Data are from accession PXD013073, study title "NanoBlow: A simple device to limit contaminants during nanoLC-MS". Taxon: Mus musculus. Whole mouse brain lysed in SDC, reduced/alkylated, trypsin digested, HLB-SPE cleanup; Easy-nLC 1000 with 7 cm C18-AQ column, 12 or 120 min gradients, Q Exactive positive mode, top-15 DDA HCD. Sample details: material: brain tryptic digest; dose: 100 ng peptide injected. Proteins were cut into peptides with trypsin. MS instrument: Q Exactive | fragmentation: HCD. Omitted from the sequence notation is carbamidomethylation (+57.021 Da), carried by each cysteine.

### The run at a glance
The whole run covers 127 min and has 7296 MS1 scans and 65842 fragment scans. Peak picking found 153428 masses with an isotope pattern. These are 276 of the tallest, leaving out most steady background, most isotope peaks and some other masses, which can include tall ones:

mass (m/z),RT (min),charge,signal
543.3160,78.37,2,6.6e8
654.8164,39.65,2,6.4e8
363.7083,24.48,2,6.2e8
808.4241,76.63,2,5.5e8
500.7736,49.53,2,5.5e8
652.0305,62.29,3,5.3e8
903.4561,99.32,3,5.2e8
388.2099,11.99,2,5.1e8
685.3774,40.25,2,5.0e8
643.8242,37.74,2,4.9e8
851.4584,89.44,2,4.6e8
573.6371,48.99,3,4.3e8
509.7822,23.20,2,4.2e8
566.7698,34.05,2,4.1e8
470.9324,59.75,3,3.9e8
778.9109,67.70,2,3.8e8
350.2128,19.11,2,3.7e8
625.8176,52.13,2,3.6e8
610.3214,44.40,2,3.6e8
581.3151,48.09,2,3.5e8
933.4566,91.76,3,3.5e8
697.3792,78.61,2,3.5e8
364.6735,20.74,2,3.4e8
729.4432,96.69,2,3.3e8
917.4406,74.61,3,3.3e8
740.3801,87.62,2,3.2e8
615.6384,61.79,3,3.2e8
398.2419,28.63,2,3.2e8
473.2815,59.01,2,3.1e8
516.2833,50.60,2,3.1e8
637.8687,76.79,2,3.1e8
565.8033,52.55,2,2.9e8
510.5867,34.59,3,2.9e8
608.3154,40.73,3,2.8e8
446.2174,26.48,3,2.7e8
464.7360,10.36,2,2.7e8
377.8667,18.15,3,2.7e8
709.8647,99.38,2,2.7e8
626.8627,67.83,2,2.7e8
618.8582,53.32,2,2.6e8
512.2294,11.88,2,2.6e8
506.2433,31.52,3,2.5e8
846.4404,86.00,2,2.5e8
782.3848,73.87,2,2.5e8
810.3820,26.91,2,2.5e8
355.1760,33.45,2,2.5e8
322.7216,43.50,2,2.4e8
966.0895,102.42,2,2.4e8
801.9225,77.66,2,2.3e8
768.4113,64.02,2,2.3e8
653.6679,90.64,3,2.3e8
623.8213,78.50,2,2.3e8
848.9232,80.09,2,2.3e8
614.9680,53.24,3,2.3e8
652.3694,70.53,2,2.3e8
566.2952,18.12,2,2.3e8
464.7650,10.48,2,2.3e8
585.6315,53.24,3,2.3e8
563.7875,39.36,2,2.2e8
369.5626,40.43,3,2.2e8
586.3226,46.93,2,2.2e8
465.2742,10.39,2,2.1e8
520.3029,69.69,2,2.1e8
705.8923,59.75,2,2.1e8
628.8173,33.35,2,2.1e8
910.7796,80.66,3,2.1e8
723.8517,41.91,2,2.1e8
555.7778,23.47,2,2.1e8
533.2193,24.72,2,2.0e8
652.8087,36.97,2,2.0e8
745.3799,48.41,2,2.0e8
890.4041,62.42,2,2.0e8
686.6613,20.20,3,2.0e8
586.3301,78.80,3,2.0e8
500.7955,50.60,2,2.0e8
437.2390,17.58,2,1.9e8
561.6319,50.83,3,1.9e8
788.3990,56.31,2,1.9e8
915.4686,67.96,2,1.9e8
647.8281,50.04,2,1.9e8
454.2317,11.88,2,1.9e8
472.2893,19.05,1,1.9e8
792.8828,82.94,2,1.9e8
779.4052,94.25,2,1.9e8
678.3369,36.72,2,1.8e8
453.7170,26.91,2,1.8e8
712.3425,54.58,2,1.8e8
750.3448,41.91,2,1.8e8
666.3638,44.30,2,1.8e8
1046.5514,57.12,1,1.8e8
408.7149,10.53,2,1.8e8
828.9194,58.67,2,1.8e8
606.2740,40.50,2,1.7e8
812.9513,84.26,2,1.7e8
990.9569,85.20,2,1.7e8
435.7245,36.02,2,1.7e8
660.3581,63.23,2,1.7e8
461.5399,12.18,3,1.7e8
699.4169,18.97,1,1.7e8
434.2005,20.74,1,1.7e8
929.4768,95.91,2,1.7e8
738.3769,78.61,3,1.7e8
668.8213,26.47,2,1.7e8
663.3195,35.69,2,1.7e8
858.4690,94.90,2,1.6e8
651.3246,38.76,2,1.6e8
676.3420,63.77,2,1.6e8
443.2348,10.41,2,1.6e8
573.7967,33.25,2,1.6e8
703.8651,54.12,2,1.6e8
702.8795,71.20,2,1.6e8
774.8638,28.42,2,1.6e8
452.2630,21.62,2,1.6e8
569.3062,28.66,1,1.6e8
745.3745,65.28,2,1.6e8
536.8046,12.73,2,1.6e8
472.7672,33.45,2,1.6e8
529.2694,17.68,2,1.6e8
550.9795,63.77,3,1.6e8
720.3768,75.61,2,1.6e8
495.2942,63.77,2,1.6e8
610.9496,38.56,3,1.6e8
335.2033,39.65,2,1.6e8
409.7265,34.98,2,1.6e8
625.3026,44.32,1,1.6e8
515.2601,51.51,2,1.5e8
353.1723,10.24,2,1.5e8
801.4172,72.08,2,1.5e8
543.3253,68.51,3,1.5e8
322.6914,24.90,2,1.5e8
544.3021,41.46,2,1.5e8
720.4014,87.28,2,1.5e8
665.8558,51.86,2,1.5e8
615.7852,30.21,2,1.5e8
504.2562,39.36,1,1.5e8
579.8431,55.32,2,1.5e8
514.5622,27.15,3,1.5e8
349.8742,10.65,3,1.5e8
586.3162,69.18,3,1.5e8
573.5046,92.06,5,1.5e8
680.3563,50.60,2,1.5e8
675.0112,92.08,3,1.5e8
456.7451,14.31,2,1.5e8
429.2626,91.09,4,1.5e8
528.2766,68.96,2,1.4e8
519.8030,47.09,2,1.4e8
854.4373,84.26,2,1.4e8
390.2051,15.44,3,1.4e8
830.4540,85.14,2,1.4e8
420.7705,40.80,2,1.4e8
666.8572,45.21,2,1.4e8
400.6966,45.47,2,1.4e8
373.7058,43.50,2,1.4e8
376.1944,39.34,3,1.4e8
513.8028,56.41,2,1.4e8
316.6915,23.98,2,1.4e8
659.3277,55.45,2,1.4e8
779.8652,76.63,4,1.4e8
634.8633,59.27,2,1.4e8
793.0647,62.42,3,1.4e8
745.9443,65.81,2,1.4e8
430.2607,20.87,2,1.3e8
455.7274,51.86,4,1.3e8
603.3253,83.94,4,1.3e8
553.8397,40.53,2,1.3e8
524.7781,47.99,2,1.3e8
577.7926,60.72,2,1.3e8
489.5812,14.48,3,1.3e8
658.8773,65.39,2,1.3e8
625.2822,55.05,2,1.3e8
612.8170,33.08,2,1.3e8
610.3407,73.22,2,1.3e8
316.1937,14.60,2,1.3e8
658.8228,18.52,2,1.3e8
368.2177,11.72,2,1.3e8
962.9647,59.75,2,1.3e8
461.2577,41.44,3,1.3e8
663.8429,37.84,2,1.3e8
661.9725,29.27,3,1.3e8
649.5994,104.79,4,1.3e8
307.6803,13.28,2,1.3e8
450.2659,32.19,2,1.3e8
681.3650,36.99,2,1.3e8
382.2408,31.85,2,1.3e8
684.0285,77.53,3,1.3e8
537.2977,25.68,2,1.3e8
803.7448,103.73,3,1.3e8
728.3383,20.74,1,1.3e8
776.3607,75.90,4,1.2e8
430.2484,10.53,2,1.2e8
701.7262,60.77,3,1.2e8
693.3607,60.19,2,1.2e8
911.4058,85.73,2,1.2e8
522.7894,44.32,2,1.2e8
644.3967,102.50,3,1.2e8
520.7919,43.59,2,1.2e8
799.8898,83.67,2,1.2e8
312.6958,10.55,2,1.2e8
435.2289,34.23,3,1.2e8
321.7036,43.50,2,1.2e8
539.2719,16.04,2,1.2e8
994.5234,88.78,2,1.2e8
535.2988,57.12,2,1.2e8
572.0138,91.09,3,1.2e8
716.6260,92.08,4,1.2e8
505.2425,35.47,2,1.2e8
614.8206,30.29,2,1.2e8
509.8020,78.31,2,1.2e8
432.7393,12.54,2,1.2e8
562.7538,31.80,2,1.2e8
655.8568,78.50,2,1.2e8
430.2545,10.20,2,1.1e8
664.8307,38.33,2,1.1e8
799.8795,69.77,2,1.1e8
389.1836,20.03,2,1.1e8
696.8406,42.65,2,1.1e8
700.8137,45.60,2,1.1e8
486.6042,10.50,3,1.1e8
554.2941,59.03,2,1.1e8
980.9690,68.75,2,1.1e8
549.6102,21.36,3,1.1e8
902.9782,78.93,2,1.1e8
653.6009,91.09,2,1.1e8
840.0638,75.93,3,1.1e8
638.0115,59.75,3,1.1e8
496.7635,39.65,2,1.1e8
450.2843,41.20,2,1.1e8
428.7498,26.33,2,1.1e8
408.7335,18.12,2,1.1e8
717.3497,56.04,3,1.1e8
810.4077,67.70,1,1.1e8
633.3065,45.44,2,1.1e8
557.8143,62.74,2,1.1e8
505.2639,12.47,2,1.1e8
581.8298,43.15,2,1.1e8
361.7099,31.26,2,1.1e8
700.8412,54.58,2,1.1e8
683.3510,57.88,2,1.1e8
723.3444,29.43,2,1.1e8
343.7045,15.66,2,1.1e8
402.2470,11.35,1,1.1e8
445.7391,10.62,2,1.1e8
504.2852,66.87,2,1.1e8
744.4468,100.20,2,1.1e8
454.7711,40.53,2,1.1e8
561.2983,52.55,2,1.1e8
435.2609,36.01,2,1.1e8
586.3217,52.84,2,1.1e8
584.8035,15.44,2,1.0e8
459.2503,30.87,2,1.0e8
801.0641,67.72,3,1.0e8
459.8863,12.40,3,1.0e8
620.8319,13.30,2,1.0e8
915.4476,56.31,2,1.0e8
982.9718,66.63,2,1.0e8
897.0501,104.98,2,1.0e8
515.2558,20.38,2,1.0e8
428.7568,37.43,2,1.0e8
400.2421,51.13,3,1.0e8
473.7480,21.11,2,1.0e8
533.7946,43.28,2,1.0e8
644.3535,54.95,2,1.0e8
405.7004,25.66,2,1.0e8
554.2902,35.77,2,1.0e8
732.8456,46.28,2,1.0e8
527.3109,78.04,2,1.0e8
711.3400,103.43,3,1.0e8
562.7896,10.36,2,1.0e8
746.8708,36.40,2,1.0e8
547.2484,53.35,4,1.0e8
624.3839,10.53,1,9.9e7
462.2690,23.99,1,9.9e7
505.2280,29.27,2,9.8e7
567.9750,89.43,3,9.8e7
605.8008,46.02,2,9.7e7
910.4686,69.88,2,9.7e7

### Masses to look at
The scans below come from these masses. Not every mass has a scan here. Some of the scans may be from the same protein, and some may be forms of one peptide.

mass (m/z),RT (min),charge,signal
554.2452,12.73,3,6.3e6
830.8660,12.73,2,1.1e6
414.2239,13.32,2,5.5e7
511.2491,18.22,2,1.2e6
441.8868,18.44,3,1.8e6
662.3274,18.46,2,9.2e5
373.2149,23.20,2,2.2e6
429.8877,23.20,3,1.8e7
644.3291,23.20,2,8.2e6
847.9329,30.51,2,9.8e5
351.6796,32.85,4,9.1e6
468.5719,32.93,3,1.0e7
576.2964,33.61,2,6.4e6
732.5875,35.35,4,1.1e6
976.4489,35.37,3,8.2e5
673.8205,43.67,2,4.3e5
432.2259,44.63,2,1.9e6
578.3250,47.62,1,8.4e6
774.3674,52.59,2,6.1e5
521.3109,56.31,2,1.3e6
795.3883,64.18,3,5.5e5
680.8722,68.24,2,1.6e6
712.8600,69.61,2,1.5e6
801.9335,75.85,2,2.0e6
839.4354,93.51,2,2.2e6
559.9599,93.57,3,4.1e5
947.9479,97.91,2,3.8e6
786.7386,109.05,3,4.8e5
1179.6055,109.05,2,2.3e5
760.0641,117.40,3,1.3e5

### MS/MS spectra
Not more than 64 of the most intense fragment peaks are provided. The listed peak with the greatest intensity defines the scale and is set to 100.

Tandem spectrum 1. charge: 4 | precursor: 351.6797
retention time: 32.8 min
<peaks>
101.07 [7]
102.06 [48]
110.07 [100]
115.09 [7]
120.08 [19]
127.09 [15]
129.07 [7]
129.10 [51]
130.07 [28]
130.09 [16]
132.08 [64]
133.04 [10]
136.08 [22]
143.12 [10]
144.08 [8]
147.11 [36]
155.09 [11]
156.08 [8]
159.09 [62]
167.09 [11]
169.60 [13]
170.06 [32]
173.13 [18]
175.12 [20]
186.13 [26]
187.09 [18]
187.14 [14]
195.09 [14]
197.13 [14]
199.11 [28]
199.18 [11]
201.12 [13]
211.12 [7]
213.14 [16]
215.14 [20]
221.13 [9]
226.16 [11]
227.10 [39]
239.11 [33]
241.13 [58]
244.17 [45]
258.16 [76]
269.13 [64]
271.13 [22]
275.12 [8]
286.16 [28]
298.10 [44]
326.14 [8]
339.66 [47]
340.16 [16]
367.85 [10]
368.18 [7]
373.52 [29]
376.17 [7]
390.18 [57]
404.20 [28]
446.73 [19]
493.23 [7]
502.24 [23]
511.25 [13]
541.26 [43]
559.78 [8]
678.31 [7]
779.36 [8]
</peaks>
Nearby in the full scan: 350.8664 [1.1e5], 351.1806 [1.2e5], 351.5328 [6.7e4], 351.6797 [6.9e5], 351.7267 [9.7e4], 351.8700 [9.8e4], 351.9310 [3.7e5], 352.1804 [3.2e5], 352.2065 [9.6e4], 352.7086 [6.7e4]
What each peak is:
mz,ion
147.11,y_1+ +K
244.17,y_2+ +P
404.20,y_3+ +C
541.26,y_4+ +H
271.13,y_4++
678.31,y_5+ +H
339.66,y_5++
779.36,y_6+ +T
390.18,y_6++
446.73,y_7++ +I
511.25,y_8++ +E
559.78,y_9++ +P
373.52,y_9+++
286.16,b_2+ +WV
129.10,y_1-H2O+
130.09,y_1-NH3+
226.16,y_2-H2O+
502.24,y_8-H2O++
258.16,a_2+
187.14,int. IT-CO
197.13,int. VP
199.11,int. PE-CO
211.12,int. TH-CO
215.14,int. IT
227.10,int. PE
239.11,int. TH
275.12,int. HH
298.10,int. HC
376.17,int. THH
102.06,immonium E
110.07,immonium H
133.04,immonium C(cam)
159.09,immonium W
Proposed sequence: WVPEITHHCPK (confidence 0.99)
Protein: Cell division control protein 42 homolog (Cdc42, P60766)

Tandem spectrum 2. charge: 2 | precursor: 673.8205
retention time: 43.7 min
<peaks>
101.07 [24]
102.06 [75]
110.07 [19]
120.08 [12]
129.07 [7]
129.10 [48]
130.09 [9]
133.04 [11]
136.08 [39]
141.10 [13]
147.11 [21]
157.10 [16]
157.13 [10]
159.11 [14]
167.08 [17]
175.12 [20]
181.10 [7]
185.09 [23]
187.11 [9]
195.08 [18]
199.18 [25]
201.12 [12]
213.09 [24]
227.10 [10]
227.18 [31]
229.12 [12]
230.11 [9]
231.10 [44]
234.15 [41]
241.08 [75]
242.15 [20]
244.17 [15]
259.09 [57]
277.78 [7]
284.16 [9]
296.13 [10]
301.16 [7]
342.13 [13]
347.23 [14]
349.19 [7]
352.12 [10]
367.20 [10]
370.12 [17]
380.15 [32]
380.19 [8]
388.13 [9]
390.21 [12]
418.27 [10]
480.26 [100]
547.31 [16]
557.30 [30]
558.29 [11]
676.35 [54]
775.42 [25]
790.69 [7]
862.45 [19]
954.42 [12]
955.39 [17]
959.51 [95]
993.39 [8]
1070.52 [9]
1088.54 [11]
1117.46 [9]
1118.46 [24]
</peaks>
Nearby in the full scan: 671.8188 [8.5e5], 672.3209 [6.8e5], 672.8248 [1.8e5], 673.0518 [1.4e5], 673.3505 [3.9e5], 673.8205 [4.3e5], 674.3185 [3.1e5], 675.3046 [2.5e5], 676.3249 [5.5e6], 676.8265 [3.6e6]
What each peak is:
mz,ion
147.11,y_1+ +K
234.15,y_2+ +S
347.23,y_3+ +L
418.27,y_4+ +A
547.31,y_5+ +E
676.35,y_6+ +E
775.42,y_7+ +V
862.45,y_8+ +S
959.51,y_9+ +P
480.26,y_9++
1088.54,y_10+ +E
259.09,b_2+ +EE
388.13,b_3+ +E
129.10,y_1-H2O+
130.09,y_1-NH3+
241.08,b_2-H2O+
370.12,b_3-H2O+
102.06,a_1+
231.10,a_2+
157.10,int. PS-CO
159.11,int. SV-CO
167.08,int. PS-H2O
185.09,int. PS
187.11,int. SV
201.12,int. LS
227.10,int. EP
229.12,int. VE
284.16,int. PSV
Proposed sequence: EEEPSVEEALSK (confidence 0.99)
Protein: Beta-adducin (Add2, Q9QYB8)

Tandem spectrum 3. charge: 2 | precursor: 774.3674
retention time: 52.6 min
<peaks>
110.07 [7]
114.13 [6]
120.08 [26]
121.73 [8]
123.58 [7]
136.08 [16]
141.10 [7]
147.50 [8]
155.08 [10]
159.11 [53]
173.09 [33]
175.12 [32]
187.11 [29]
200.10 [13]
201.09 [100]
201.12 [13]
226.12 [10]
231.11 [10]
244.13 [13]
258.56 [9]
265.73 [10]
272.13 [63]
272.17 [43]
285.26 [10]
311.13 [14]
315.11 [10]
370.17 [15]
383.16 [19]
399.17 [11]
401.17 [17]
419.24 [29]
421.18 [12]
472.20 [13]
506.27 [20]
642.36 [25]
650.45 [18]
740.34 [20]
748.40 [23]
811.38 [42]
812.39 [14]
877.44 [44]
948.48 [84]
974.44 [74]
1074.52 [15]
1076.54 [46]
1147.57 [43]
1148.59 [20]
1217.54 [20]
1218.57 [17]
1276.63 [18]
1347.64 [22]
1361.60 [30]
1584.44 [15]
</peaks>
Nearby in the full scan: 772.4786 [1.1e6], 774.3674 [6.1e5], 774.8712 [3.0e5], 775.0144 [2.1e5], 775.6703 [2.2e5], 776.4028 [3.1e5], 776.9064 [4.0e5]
What each peak is:
mz,ion
175.12,y_1+ +R
272.17,y_2+ +P
419.24,y_3+ +F
506.27,y_4+ +S
748.40,y_6+ +EL
877.44,y_7+ +E
948.48,y_8+ +A
1076.54,y_9+ +Q
1147.57,y_10+ +A
1276.63,y_11+ +E
1347.64,y_12+ +A
201.09,b_2+ +AE
272.13,b_3+ +A
401.17,b_4+ +E
472.20,b_5+ +A
383.16,b_4-H2O+
173.09,a_2+
244.13,a_3+
200.10,int. AQ
201.12,int. LS
120.08,immonium F
Proposed sequence: AEAEAQAEELSFPR (confidence 0.99)
Protein: Pyruvate carboxylase, mitochondrial (Pc, Q05920)

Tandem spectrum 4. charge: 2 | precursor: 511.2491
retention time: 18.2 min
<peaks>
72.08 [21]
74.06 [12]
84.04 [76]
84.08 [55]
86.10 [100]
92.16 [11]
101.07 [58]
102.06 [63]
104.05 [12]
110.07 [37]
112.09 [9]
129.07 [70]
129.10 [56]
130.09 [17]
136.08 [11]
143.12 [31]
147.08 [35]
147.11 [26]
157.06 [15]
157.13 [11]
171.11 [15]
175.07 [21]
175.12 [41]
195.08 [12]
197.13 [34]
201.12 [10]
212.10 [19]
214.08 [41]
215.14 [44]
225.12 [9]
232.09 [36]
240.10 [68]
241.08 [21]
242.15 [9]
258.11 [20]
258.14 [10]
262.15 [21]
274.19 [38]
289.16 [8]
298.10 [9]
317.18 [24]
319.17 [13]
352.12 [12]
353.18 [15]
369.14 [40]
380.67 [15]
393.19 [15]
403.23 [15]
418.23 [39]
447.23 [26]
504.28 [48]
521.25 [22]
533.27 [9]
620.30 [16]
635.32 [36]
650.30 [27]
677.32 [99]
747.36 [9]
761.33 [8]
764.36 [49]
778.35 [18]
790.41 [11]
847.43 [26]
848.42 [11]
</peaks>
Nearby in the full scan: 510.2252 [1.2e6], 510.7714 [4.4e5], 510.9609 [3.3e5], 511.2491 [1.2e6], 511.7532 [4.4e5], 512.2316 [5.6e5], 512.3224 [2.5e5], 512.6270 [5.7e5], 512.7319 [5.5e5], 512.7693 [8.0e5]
What each peak is:
mz,ion
175.12,y_1+ +R
262.15,y_2+ +S
319.17,y_3+ +G
533.27,y_5+ +DV
620.30,y_6+ +S
677.32,y_7+ +G
790.41,y_8+ +L
847.43,y_9+ +G
175.07,b_2+ +SS
232.09,b_3+ +G
157.06,b_2-H2O+
214.08,b_3-H2O+
147.08,a_2+
258.14,int. SGL
72.08,immonium V
86.10,immonium L/I
112.09,immonium R-NH3
Proposed sequence: SSGLGSDVGSR (confidence 0.99)
Protein: Myotubularin-related protein 5 (Sbf1, Q6ZPE2)

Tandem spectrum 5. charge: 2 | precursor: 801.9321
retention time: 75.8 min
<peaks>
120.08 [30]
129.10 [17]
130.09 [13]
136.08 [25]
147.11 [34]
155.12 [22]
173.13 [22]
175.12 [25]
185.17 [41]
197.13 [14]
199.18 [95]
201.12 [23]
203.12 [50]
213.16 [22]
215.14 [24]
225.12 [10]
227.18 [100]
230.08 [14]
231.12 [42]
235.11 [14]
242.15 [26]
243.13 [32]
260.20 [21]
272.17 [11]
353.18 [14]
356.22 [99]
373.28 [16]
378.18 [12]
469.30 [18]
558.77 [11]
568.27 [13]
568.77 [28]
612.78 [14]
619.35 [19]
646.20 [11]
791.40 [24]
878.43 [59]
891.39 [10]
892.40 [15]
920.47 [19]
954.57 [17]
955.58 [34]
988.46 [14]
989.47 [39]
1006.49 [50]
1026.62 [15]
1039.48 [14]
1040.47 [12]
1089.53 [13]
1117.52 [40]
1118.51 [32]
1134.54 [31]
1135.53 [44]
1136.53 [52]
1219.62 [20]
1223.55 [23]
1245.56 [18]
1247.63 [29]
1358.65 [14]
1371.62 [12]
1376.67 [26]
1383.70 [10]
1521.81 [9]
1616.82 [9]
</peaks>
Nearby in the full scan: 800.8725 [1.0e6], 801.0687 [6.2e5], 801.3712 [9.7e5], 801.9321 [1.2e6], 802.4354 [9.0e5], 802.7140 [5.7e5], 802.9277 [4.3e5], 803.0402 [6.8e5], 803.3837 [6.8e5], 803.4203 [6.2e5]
What each peak is:
mz,ion
147.11,y_1+ +K
260.20,y_2+ +L
373.28,y_3+ +I
619.35,y_5+ +MD
791.40,y_7+ +GD
878.43,y_8+ +S
1006.49,y_9+ +Q
1134.54,y_10+ +Q
1247.63,y_11+ +L
1376.67,y_12+ +E
227.18,b_2+ +IL
356.22,b_3+ +E
469.30,b_4+ +L
129.10,y_1-H2O+
130.09,y_1-NH3+
988.46,y_9-H2O+
989.47,y_9-NH3+
1117.52,y_10-NH3+
558.77,y_10-H2O++
1358.65,y_12-H2O+
199.18,a_2+
215.14,int. LE-CO
225.12,int. LE-H2O
242.15,int. LQ
243.13,int. LE
Proposed sequence: ILELQQSGDMDILK (confidence 0.99)
Protein: Glutamate receptor ionotropic, delta-2 (Grid2, Q61625)

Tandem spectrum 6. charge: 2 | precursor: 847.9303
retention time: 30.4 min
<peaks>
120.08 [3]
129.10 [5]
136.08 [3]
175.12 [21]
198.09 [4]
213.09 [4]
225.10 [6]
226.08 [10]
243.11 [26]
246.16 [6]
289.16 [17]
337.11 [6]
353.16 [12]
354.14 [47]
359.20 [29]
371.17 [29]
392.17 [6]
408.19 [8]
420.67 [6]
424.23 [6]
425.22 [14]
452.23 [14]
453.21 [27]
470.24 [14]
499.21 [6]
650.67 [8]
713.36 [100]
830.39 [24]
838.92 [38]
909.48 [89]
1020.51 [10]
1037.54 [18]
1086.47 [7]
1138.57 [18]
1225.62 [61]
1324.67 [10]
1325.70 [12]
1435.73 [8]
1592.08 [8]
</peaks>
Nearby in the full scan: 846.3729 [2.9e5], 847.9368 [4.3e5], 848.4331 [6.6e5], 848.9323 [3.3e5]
What each peak is:
mz,ion
175.12,y_1+ +R
359.20,y_3+ +PS
713.36,y_6+ +PQE
909.48,y_8+ +PV
1037.54,y_9+ +Q
1225.62,y_11+ +ST
243.11,b_2+ +QN
371.17,b_3+ +Q
470.24,b_4+ +V
1020.51,y_9-NH3+
1435.73,y_13-NH3+
225.10,b_2-H2O+
226.08,b_2-NH3+
353.16,b_3-H2O+
354.14,b_3-NH3+
452.23,b_4-H2O+
453.21,b_4-NH3+
838.92,precursor-H2O++
Proposed sequence: QNQVSTQPVPQEPSR (confidence 0.99)
Protein: Catenin delta-2 (Ctnnd2, O35927)

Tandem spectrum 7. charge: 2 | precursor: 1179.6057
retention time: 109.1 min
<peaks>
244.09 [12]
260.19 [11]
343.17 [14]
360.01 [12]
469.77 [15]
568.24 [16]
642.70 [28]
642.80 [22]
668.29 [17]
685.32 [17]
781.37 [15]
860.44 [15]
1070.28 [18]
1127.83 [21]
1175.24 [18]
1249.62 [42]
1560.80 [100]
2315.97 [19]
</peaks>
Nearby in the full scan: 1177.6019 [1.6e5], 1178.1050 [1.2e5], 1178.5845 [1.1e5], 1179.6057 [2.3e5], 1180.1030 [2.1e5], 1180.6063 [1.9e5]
What each peak is:
mz,ion
1249.62,y_10+
1560.80,y_13+ +PTL
244.09,b_2+ +EN
343.17,b_3+ +V
685.32,b_6+ +QDV
568.24,b_5-H2O+
668.29,b_6-NH3+
781.37,b_7-NH3+
Proposed sequence: ENVQDVLPTLPNPDDYFLLR (confidence 0.90)
Protein: SEC14-like protein 2 (Sec14l2, Q99J08)

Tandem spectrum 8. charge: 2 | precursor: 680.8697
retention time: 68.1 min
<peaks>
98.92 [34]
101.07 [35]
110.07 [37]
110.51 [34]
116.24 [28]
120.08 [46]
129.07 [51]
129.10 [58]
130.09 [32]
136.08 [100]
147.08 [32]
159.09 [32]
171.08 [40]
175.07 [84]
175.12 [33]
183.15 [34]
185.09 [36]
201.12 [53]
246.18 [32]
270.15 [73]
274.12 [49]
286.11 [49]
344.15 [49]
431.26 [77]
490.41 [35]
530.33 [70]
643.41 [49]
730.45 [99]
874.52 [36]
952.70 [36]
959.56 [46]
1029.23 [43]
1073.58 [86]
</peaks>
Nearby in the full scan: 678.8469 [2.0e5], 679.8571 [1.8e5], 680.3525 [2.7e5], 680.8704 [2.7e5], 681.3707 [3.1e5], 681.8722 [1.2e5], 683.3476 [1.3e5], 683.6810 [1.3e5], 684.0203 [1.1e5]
What each peak is:
mz,ion
246.18,y_2+ +VK
431.26,y_4+ +GQ
530.33,y_5+ +V
643.41,y_6+ +I
730.45,y_7+ +S
1073.58,y_10+ +DDL
175.07,b_2+ +SS
129.10,y_1-H2O+
130.09,y_1-NH3+
270.15,b_3-H2O+
147.08,a_2+
344.15,int. LDD
101.07,immonium Q
Proposed sequence: SSLDDLSIVGQVK (confidence 0.99)
Protein: Monoacylglycerol lipase ABHD6 (Abhd6, Q8R2Y0)

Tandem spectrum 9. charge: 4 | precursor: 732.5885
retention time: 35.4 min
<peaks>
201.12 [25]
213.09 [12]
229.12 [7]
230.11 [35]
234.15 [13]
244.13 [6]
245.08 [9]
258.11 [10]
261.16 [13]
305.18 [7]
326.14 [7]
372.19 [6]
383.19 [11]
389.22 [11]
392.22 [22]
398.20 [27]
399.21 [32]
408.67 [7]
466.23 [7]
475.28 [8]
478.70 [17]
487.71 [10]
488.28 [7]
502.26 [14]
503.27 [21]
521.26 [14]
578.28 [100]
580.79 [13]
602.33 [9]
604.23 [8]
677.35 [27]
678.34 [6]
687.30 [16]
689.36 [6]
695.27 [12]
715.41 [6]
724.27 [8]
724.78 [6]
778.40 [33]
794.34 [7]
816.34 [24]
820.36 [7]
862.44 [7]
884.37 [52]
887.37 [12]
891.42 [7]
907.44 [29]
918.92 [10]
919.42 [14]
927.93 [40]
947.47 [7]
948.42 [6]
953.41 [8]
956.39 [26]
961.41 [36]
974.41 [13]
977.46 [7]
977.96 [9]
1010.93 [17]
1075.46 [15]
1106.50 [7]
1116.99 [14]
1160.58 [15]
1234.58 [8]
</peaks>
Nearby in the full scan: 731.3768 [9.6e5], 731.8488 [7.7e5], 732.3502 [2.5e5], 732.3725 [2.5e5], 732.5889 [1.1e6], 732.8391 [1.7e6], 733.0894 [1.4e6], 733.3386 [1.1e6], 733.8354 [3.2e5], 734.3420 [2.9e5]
What each peak is:
mz,ion
234.15,y_2+ +SK
305.18,y_3+ +A
392.22,y_4+ +S
521.26,y_5+ +E
578.28,y_6+ +G
677.35,y_7+ +V
778.40,y_8+ +T
907.44,y_9+ +E
1160.58,y_12+ +PGV
580.79,y_12++
927.93,y_19++
977.46,y_20++ +V
244.13,b_2+ +KD
687.30,b_7+
816.34,b_8+ +E
408.67,b_8++
887.37,b_9+ +A
974.41,b_10+ +S
487.71,b_10++
884.37,b_18++
961.41,b_20++ +PG
1010.93,b_21++ +V
1075.46,b_22++ +E
918.92,y_19-H2O++
919.42,y_19-NH3++
956.39,b_10-H2O+
478.70,b_10-H2O++
1116.99,b_23-H2O++
201.12,int. TV
230.11,int. QE-CO
245.08,int. DE
258.11,int. QE
383.19,int. EPGV
977.96,y_20++ M+1
Proposed sequence: KDEGEGAEASVGAGDHQEPGVETVGESASK (confidence 0.99)
Protein: A-kinase anchor protein 12 (Akap12, Q9WTQ5)
Looks chimeric with: EVDEQM(+15.99)LNVQNK (2+), giving b_2+ 229.12, y_2+ 261.16, y_3+ 389.22, y_4+ 488.28, y_5+ 602.33, y_6+ 715.41, y_7+ 862.44, y_10+ 1234.58

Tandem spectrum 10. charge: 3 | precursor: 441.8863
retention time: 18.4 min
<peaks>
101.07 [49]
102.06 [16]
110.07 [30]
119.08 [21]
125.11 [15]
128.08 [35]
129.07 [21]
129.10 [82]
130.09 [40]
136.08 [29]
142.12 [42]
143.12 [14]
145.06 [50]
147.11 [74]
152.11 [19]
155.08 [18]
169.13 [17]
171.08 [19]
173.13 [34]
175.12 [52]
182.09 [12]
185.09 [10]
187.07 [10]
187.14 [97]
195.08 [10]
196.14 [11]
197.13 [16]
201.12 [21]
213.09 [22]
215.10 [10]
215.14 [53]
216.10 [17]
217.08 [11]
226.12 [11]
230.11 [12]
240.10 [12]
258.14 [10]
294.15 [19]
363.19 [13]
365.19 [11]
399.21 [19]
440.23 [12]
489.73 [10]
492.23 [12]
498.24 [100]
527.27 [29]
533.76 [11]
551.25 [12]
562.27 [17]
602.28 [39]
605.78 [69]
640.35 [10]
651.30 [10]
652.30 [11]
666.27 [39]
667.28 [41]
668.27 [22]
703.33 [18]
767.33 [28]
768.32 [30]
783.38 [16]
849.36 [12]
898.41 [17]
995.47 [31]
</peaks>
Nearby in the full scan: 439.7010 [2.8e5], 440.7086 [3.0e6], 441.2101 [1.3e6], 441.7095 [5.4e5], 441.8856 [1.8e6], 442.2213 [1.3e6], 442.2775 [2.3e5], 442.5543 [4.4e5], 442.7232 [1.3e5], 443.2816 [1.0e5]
What each peak is:
mz,ion
147.11,y_1+ +K
363.19,y_3+ +SE
492.23,y_4+ +E
783.38,y_6+ +KY
898.41,y_7+ +D
995.47,y_8+ +P
498.24,y_8++
533.76,y_9++ +A
562.27,y_10++ +G
605.78,y_11++ +S
201.12,b_2+ +IS
258.14,b_3+ +G
129.10,y_1-H2O+
130.09,y_1-NH3+
173.13,a_2+
216.10,int. SGA
226.12,int. GAP
102.06,immonium E
136.08,immonium Y
Proposed sequence: ISGAPDKYESEK (confidence 0.99)
Protein: Myelin-associated glycoprotein (Mag, P20917)

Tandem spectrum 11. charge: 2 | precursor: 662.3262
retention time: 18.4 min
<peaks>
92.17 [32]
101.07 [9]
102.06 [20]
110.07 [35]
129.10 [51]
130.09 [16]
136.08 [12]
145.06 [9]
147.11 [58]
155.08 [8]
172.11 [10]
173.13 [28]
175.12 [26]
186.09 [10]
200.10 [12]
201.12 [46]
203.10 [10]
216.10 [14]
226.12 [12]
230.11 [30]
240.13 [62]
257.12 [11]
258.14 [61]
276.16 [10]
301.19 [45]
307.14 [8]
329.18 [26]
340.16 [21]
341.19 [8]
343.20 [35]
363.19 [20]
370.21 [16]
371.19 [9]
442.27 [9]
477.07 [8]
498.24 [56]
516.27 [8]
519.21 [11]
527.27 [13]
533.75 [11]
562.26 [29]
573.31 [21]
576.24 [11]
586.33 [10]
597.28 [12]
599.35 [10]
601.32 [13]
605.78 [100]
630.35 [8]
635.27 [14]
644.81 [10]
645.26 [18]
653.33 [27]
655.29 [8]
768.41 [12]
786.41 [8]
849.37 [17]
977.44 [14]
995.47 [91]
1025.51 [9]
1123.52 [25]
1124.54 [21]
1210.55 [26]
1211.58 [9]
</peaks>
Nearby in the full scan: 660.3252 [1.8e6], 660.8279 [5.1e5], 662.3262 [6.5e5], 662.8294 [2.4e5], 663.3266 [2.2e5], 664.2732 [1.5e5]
Same neutral mass as scan 10, at another charge and at about the same time. The peaks in common include that scan's b_3+, y_1+, y_3+, y_8+, y_8++, y_9++, y_10++ and y_11++.
What each peak is:
mz,ion
147.11,y_1+ +K
276.16,y_2+ +E
363.19,y_3+ +S
655.29,y_5+ +YE
995.47,y_8+ +PDK
498.24,y_8++
533.75,y_9++ +A
1123.52,y_10+ +G
562.26,y_10++
1210.55,y_11+ +S
605.78,y_11++
201.12,b_2+ +IS
258.14,b_3+ +G
329.18,b_4+ +A
129.10,y_1-H2O+
130.09,y_1-NH3+
977.44,y_8-H2O+
597.28,y_11-NH3++
240.13,b_3-H2O+
173.13,a_2+
301.19,a_4+
653.33,precursor-H2O++
145.06,int. SG
216.10,int. SGA
226.12,int. GAP
102.06,immonium E
136.08,immonium Y
Proposed sequence: ISGAPDKYESEK (confidence 0.99)
Protein: Myelin-associated glycoprotein (Mag, P20917)

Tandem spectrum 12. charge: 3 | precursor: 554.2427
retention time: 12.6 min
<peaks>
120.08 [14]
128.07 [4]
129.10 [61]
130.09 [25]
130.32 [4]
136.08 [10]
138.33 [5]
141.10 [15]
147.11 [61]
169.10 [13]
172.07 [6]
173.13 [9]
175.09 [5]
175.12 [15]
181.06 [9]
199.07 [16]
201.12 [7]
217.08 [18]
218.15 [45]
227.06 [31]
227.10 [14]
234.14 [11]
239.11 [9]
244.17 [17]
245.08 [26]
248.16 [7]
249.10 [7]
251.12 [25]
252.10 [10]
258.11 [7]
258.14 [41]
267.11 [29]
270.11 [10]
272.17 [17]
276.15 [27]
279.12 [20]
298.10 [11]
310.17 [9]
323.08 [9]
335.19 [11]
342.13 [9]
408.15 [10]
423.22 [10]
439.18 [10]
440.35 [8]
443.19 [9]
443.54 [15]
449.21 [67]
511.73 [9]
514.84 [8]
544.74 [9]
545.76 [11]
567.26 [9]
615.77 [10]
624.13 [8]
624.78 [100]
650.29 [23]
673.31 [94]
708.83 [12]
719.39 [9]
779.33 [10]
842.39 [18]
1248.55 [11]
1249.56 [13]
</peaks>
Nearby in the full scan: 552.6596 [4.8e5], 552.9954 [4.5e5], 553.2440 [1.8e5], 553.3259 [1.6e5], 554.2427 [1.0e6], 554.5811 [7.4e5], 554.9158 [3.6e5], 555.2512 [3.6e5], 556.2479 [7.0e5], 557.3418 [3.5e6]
What each peak is:
mz,ion
147.11,y_1+ +K
218.15,y_2+ +A
650.29,y_6+
779.33,y_7+ +E
511.73,y_9++ +DK
1248.55,y_11+ +PE
624.78,y_11++
673.31,y_12++ +P
449.21,y_12+++
708.83,y_13++ +A
245.08,b_2+ +ED
129.10,y_1-H2O+
130.09,y_1-NH3+
201.12,y_2-NH3+
567.26,y_10-H2O++
615.77,y_11-H2O++
227.06,b_2-H2O+
298.10,b_3-H2O+
217.08,a_2+
141.10,int. AP-CO
169.10,int. AP
227.10,int. PE
258.14,int. KE
342.13,int. PED
439.18,int. PPED
1249.56,y_11+ M+1
Proposed sequence: EDAPPEDKESESEAK (confidence 0.99)
Protein: Phosphatidate cytidylyltransferase 2 (Cds2, Q99L43)

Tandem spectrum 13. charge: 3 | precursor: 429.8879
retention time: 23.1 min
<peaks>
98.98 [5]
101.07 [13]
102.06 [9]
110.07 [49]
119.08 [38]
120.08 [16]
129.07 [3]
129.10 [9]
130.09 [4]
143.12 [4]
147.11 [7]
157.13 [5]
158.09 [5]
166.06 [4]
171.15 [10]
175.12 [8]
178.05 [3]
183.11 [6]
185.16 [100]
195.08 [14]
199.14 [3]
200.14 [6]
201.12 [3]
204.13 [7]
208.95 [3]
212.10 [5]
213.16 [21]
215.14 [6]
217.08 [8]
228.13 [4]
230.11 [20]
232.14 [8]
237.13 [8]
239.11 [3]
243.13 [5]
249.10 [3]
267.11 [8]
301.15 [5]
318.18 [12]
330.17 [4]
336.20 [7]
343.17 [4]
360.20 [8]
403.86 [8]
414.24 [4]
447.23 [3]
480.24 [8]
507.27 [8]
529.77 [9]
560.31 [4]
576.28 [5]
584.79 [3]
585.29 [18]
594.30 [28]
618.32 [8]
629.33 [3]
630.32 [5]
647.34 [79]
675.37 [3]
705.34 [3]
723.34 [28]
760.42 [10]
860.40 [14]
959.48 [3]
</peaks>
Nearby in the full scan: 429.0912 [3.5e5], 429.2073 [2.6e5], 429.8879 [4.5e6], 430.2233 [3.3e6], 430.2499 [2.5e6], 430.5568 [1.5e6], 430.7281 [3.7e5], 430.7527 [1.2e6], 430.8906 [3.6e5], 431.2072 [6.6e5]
What each peak is:
mz,ion
175.12,y_1+ +R
232.14,y_2+ +G
360.20,y_3+ +Q
507.27,y_4+ +F
594.30,y_5+ +S
723.34,y_6+ +E
860.40,y_7+ +H
959.48,y_8+ +V
480.24,y_8++
529.77,y_9++ +V
230.11,b_2+ +TQ
158.09,y_1-NH3+
343.17,y_3-NH3+
576.28,y_5-H2O+
705.34,y_6-H2O+
584.79,y_10-H2O++
585.29,y_10-NH3++
212.10,b_2-H2O+
336.20,int. VVH
101.07,immonium Q
102.06,immonium E
110.07,immonium H
120.08,immonium F
Proposed sequence: TQVVHESFQGR (confidence 0.99)
Protein: Myelin-associated glycoprotein (Mag, P20917)
Looks chimeric with: VISELNGK (2+), giving y_1+ 147.11, y_2+ 204.13, b_2+ 213.16, y_3+ 318.18, y_5+ 560.31, y_6+ 647.34, y_7+ 760.42

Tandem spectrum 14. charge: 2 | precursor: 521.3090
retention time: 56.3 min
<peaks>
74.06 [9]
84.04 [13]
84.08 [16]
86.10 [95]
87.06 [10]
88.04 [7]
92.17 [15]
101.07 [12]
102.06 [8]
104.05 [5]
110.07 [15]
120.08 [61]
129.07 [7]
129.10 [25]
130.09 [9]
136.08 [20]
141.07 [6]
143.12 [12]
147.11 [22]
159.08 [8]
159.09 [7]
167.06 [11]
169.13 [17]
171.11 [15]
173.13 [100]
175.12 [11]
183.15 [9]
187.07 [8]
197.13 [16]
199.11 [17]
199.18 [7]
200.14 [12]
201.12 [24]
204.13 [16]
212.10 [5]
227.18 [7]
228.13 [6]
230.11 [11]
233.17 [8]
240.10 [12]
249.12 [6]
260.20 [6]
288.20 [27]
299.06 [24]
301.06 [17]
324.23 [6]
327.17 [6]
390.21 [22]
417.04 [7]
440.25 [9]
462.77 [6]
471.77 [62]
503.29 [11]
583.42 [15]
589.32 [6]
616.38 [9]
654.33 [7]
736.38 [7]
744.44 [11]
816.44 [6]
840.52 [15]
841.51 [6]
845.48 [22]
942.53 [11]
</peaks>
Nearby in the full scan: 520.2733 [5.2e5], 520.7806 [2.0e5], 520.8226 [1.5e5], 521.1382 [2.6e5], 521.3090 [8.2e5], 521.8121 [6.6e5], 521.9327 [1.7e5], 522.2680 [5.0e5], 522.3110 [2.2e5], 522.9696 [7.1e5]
What each peak is:
mz,ion
147.11,y_1+ +K
204.13,y_2+ +G
390.21,y_3+ +W
503.29,y_4+ +I
616.38,y_5+ +I
744.44,y_6+ +Q
845.48,y_7+ +T
942.53,y_8+ +P
471.77,y_8++
197.13,b_2+ +VP
129.10,y_1-H2O+
130.09,y_1-NH3+
462.77,y_8-H2O++
169.13,a_2+
327.17,int. PTQ
440.25,int. PTQI
74.06,immonium T
84.04,immonium Q-NH3
84.08,immonium K-NH3
86.10,immonium L/I
101.07,immonium Q
159.09,immonium W
Proposed sequence: VPTQIIWGK (confidence 0.99)
Protein: Monoacylglycerol lipase ABHD6 (Abhd6, Q8R2Y0)

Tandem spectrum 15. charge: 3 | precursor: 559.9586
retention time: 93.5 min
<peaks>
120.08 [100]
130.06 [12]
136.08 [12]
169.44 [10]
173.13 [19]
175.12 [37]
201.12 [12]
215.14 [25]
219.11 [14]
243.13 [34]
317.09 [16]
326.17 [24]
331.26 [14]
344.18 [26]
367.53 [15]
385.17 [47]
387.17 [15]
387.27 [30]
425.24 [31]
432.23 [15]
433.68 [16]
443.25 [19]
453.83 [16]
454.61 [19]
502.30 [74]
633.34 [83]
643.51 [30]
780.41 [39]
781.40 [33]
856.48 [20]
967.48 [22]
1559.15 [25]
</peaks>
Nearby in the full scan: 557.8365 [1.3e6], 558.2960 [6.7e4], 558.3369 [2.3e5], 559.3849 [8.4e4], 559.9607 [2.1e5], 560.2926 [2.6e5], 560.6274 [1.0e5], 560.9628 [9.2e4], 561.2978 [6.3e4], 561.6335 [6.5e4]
What each peak is:
mz,ion
175.12,y_1+ +R
387.27,y_3+ +LV
502.30,y_4+ +D
633.34,y_5+ +M
780.41,y_6+ +F
243.13,b_2+ +IE
344.18,b_3+ +T
443.25,b_4+ +V
326.17,b_3-H2O+
425.24,b_4-H2O+
215.14,a_2+
173.13,int. TV-CO
201.12,int. TV
219.11,int. AF
385.17,int. PTAD
120.08,immonium F
Proposed sequence: IETVPTADAFMDLVR (confidence 0.99)
Protein: Excitatory amino acid transporter 4 (Slc1a6, O35544)

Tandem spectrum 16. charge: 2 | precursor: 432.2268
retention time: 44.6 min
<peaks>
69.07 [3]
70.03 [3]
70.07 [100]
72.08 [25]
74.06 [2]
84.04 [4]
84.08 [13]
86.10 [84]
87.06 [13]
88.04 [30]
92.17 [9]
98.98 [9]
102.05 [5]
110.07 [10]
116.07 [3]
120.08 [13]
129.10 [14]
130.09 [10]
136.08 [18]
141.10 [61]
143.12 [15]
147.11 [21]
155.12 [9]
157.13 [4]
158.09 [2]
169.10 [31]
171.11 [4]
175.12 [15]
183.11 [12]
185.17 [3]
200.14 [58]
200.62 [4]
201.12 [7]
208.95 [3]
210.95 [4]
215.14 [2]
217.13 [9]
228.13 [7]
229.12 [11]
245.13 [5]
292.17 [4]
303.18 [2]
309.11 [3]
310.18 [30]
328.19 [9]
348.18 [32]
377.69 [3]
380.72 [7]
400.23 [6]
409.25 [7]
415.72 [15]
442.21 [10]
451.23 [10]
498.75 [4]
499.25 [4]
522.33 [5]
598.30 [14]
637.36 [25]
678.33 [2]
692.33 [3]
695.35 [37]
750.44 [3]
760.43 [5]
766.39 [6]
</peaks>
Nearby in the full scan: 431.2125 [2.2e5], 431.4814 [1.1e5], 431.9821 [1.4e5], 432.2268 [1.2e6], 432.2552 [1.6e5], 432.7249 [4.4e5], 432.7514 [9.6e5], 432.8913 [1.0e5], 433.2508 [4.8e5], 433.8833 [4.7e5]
What each peak is:
mz,ion
175.12,y_1+ +R
451.23,y_3+ +FE
598.30,y_4+ +F
695.35,y_5+ +P
348.18,y_5++
766.39,y_6+ +A
169.10,b_2+ +PA
158.09,y_1-NH3+
678.33,y_5-NH3+
141.10,a_2+
70.07,immonium P
84.04,immonium E-H2O
102.05,immonium E
120.08,immonium F
Proposed sequence: PAPFFER (confidence 0.98)
Protein: Band 4.1-like protein 1 (Epb41l1, Q9Z2H5)

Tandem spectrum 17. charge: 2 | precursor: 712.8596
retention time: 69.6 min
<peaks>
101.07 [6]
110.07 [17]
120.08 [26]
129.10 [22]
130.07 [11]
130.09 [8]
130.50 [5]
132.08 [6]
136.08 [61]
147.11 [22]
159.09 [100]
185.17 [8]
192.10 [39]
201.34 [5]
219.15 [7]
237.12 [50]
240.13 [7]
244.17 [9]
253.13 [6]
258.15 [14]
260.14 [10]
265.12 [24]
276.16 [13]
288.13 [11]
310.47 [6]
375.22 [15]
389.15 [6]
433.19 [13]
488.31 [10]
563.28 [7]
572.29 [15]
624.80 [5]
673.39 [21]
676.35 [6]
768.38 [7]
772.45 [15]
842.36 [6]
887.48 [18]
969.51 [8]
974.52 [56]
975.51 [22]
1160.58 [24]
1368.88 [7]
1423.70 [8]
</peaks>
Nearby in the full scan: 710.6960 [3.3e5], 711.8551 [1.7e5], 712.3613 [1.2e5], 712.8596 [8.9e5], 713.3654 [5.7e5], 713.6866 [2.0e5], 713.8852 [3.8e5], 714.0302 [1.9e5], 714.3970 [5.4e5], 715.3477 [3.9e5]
What each peak is:
mz,ion
147.11,y_1+ +K
276.16,y_2+ +E
375.22,y_3+ +V
488.31,y_4+ +L
673.39,y_6+ +GQ
772.45,y_7+ +V
887.48,y_8+ +D
974.52,y_9+ +S
1160.58,y_10+ +W
265.12,b_2+ +YT
129.10,y_1-H2O+
130.09,y_1-NH3+
258.15,y_2-H2O+
572.29,y_10-NH3++
433.19,b_3-H2O+
237.12,a_2+
260.14,int. TW-CO
288.13,int. TW
389.15,int. WSD
101.07,immonium Q
136.08,immonium Y
159.09,immonium W
Proposed sequence: YTWSDVGQLVEK (confidence 0.99)
Protein: Glycogen debranching enzyme (Agl, F8VPN4)

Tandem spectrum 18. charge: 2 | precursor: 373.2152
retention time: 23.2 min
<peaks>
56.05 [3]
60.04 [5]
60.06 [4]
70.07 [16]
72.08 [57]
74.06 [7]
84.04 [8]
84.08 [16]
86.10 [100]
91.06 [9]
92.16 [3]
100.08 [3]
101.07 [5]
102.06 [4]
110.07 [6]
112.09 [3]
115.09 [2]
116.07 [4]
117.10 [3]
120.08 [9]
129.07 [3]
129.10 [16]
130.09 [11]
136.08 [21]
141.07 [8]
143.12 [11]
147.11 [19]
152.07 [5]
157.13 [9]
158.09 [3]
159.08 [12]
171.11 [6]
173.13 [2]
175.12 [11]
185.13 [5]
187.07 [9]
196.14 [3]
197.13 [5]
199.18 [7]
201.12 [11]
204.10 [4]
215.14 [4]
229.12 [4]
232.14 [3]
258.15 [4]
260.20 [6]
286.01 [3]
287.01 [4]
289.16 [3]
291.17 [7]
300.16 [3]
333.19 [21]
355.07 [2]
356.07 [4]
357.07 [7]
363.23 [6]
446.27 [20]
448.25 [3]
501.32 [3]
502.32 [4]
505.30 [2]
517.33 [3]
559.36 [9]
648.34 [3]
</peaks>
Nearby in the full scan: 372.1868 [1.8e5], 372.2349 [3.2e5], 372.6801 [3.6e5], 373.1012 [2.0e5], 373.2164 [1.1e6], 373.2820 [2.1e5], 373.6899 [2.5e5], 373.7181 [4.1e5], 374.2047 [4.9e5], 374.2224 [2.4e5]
What each peak is:
mz,ion
175.12,y_1+ +R
232.14,y_2+ +G
333.19,y_3+ +T
446.27,y_4+ +I
559.36,y_5+ +I
187.07,b_2+ +AD
300.16,b_3+ +I
158.09,y_1-NH3+
159.08,a_2+
74.06,immonium T
86.10,immonium L/I
112.09,immonium R-NH3
Proposed sequence: ADIITGR (confidence 0.95)
Protein: Band 4.1-like protein 1 (Epb41l1, Q9Z2H5)

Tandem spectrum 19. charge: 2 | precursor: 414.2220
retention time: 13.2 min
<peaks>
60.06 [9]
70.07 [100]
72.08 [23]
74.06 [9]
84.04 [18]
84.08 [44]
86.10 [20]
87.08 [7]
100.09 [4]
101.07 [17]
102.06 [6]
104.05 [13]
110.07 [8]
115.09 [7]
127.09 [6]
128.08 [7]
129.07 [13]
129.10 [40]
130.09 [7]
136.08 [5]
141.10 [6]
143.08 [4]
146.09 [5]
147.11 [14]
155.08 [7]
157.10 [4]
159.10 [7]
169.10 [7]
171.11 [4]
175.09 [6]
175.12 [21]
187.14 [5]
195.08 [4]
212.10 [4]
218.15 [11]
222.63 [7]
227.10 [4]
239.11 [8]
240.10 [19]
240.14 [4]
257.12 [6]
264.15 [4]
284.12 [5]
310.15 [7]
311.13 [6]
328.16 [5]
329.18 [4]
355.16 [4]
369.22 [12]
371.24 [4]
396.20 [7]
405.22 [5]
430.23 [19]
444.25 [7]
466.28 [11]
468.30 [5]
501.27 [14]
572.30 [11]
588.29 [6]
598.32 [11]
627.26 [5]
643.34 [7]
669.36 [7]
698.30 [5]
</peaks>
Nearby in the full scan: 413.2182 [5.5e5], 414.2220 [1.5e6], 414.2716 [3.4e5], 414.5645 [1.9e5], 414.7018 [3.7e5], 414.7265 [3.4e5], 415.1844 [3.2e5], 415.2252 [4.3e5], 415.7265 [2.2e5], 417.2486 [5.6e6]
What each peak is:
mz,ion
147.11,y_1+ +K
218.15,y_2+ +A
430.23,y_4+ +TQ(-17.03)
501.27,y_5+ +A
572.30,y_6+ +A
669.36,y_7+ +P
129.10,y_1-H2O+
130.09,y_1-NH3+
74.06,a_1+
240.14,int. PAA
284.12,int. ATQ(-17.03)
355.16,int. AATQ(-17.03)
70.07,immonium P
84.08,immonium K-NH3
Proposed sequence: TGPAATQ(-17.03)AK (confidence 0.75) or something unlisted (confidence 0.25)
Protein: Treacle protein (Tcof1, O08784), if the peptide is right

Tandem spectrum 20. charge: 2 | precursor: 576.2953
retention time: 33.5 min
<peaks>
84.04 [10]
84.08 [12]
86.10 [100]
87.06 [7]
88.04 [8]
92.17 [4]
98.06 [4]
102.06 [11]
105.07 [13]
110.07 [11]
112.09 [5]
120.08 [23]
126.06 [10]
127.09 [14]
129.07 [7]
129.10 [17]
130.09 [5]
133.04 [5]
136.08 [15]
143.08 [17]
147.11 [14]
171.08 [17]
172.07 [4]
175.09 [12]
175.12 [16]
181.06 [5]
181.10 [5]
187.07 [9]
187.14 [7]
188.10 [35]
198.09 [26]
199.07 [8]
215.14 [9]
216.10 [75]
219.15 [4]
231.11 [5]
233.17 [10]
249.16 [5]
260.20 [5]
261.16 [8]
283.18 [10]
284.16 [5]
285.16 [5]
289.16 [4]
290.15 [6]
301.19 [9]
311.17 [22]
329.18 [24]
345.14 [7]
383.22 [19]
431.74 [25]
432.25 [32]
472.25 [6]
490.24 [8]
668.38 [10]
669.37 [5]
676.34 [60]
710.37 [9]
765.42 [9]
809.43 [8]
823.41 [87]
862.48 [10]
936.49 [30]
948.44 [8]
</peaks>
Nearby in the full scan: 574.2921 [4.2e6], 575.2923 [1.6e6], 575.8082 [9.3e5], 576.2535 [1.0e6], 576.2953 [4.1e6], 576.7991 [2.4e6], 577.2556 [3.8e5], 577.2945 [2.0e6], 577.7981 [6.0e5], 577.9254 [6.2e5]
What each peak is:
mz,ion
175.12,y_1+ +R
490.24,y_4+ +NNS
676.34,y_6+ +VS
823.41,y_7+ +F
936.49,y_8+ +L
216.10,b_2+ +NT
329.18,b_3+ +L
198.09,b_2-H2O+
199.07,b_2-NH3+
311.17,b_3-H2O+
87.06,a_1+
188.10,a_2+
301.19,a_3+
187.14,int. TL-CO
215.14,int. TL
233.17,int. LF-CO
261.16,int. LF
86.10,immonium L/I
112.09,immonium R-NH3
120.08,immonium F
Proposed sequence: NTLFVSNNSR (confidence 0.99)
Protein: Chronophin (Pdxp, P60487)

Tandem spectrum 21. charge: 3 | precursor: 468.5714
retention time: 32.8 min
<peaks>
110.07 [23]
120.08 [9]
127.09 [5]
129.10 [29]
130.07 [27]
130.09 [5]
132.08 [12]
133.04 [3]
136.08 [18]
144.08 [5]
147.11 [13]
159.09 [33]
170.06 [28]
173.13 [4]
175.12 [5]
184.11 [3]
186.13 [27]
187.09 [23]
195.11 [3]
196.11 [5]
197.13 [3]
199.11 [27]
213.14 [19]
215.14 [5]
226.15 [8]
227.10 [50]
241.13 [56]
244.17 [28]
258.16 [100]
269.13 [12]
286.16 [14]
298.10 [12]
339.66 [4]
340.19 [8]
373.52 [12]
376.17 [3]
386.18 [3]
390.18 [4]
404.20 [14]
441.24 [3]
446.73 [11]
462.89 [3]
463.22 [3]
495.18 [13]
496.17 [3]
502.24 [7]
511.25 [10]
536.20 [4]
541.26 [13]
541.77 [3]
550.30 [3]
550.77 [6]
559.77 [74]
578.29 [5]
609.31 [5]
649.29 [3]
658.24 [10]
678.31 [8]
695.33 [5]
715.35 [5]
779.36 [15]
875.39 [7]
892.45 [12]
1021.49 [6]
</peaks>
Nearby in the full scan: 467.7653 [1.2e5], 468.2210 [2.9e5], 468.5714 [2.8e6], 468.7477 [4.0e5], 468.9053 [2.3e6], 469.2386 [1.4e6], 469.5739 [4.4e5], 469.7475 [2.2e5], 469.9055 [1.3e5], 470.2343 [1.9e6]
Same neutral mass as scan 1, in a different charge state and at about the same time. Shared peaks include scan 1's y_5+, y_5++, y_6+, y_6++, y_7++, y_8++, y_9++ and y_9+++.
What each peak is:
mz,ion
147.11,y_1+ +K
244.17,y_2+ +P
404.20,y_3+ +C
541.26,y_4+ +H
678.31,y_5+ +H
339.66,y_5++
779.36,y_6+ +T
390.18,y_6++
892.45,y_7+ +I
446.73,y_7++
1021.49,y_8+ +E
511.25,y_8++
559.77,y_9++ +P
373.52,y_9+++
609.31,y_10++ +V
286.16,b_2+ +WV
129.10,y_1-H2O+
130.09,y_1-NH3+
226.15,y_2-H2O+
386.18,y_3-H2O+
502.24,y_8-H2O++
550.77,y_9-H2O++
258.16,a_2+
462.89,precursor-NH3+++
197.13,int. VP
199.11,int. PE-CO
215.14,int. IT
227.10,int. PE
298.10,int. HC
340.19,int. PEI
376.17,int. THH
441.24,int. PEIT
536.20,int. THHC
578.29,int. PEITH
715.35,int. PEITHH
110.07,immonium H
133.04,immonium C(cam)
159.09,immonium W
463.22,precursor-NH3+++ M+1
Proposed sequence: WVPEITHHCPK (confidence 0.99)
Protein: Cell division control protein 42 homolog (Cdc42, P60766)

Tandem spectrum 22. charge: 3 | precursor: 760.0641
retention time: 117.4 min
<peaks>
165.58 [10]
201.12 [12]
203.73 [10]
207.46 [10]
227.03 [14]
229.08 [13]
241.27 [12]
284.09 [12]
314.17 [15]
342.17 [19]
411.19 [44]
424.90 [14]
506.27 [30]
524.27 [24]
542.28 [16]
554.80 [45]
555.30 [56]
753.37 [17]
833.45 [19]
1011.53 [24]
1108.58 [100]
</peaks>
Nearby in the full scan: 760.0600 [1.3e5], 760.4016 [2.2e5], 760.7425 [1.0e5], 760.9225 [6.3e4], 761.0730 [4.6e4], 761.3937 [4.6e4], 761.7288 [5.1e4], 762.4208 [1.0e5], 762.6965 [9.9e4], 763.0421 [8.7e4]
What each peak is:
mz,ion
506.27,y_9++
554.80,y_10++ +P
229.08,b_2+ +(+42.01)-AD
342.17,b_3+ +L
542.28,b_5+ +SL
411.19,b_4-H2O+
524.27,b_5-H2O+
314.17,a_3+
201.12,int. LS
555.30,y_10++ M+1
Proposed sequence: (+42.01)-ADLSLVDALTEPPPEIEGEIK (confidence 0.90)
Protein: Microtubule-associated protein 4 (Map4, P27546)

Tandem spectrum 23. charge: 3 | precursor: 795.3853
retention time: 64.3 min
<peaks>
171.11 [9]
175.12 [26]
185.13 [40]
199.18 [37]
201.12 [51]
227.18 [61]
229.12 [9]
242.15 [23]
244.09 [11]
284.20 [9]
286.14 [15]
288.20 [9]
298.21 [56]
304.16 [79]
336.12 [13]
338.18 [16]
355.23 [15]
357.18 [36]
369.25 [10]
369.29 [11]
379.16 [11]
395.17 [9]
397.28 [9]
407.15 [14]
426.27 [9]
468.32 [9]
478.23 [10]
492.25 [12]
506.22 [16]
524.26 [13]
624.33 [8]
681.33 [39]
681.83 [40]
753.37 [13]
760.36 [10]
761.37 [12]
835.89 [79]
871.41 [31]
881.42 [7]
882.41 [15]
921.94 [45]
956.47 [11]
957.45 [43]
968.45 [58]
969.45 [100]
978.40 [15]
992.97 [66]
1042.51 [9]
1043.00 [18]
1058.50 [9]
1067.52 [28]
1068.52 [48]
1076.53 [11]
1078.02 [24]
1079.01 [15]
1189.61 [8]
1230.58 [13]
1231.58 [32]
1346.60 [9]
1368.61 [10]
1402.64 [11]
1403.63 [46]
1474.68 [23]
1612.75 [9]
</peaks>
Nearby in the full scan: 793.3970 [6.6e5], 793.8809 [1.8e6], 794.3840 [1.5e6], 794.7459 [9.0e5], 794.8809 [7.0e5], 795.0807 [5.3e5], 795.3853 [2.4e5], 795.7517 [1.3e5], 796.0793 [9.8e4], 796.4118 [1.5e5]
What each peak is: none made
Proposed sequence: unassigned
Seems to contain ions of: IAGDYVSEEVWYR (2+), giving y_1+ 175.12, b_2+ 185.13, b_3+ 242.15, y_2+ 338.18, b_4+ 357.18, y_3+ 524.26, y_7+ 968.45, y_8+ 1067.52, y_9+ 1230.58, y_11+ 1402.64

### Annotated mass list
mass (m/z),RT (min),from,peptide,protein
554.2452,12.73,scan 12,EDAPPEDKESESEAK,Cds2
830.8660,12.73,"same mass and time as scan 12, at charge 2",EDAPPEDKESESEAK,Cds2
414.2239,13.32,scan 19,TGPAATQ(-17.03)AK (uncertain),"Tcof1, if the peptide is right"
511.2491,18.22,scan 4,SSGLGSDVGSR,Sbf1
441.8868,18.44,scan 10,ISGAPDKYESEK,Mag
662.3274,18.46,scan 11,ISGAPDKYESEK,Mag
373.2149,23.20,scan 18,ADIITGR,Epb41l1
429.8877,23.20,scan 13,TQVVHESFQGR,Mag
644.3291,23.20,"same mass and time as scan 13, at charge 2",TQVVHESFQGR,Mag
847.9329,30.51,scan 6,QNQVSTQPVPQEPSR,Ctnnd2
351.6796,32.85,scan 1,WVPEITHHCPK,Cdc42
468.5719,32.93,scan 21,WVPEITHHCPK,Cdc42
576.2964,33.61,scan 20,NTLFVSNNSR,Pdxp
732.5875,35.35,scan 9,KDEGEGAEASVGAGDHQEPGVETVGESASK,Akap12
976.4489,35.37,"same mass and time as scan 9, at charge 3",KDEGEGAEASVGAGDHQEPGVETVGESASK,Akap12
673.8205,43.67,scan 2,EEEPSVEEALSK,Add2
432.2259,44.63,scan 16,PAPFFER,Epb41l1
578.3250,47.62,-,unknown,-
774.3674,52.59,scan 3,AEAEAQAEELSFPR,Pc
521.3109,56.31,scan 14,VPTQIIWGK,Abhd6
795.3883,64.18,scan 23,unknown,-
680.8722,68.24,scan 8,SSLDDLSIVGQVK,Abhd6
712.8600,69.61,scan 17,YTWSDVGQLVEK,Agl
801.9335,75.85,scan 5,ILELQQSGDMDILK,Grid2
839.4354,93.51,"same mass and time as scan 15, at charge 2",IETVPTADAFMDLVR,Slc1a6
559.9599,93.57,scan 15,IETVPTADAFMDLVR,Slc1a6
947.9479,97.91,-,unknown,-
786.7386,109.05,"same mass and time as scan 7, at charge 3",ENVQDVLPTLPNPDDYFLLR,Sec14l2
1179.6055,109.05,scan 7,ENVQDVLPTLPNPDDYFLLR,Sec14l2
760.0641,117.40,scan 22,(+42.01)-ADLSLVDALTEPPPEIEGEIK,Map4

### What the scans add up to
- Scans 8 and 14: 2 peptides of Monoacylglycerol lipase ABHD6 (Abhd6, Q8R2Y0). These scans cover residues 114-126 and 268-276 of its 336 residues.
- Scans 10, 11 and 13: 2 peptides of Myelin-associated glycoprotein (Mag, P20917). These scans cover residues 78-88 and 564-575 of its 627 residues.
- Scans 16 and 18: 2 peptides of Band 4.1-like protein 1 (Epb41l1, Q9Z2H5). These scans cover residues 198-204 and 413-419 of its 879 residues.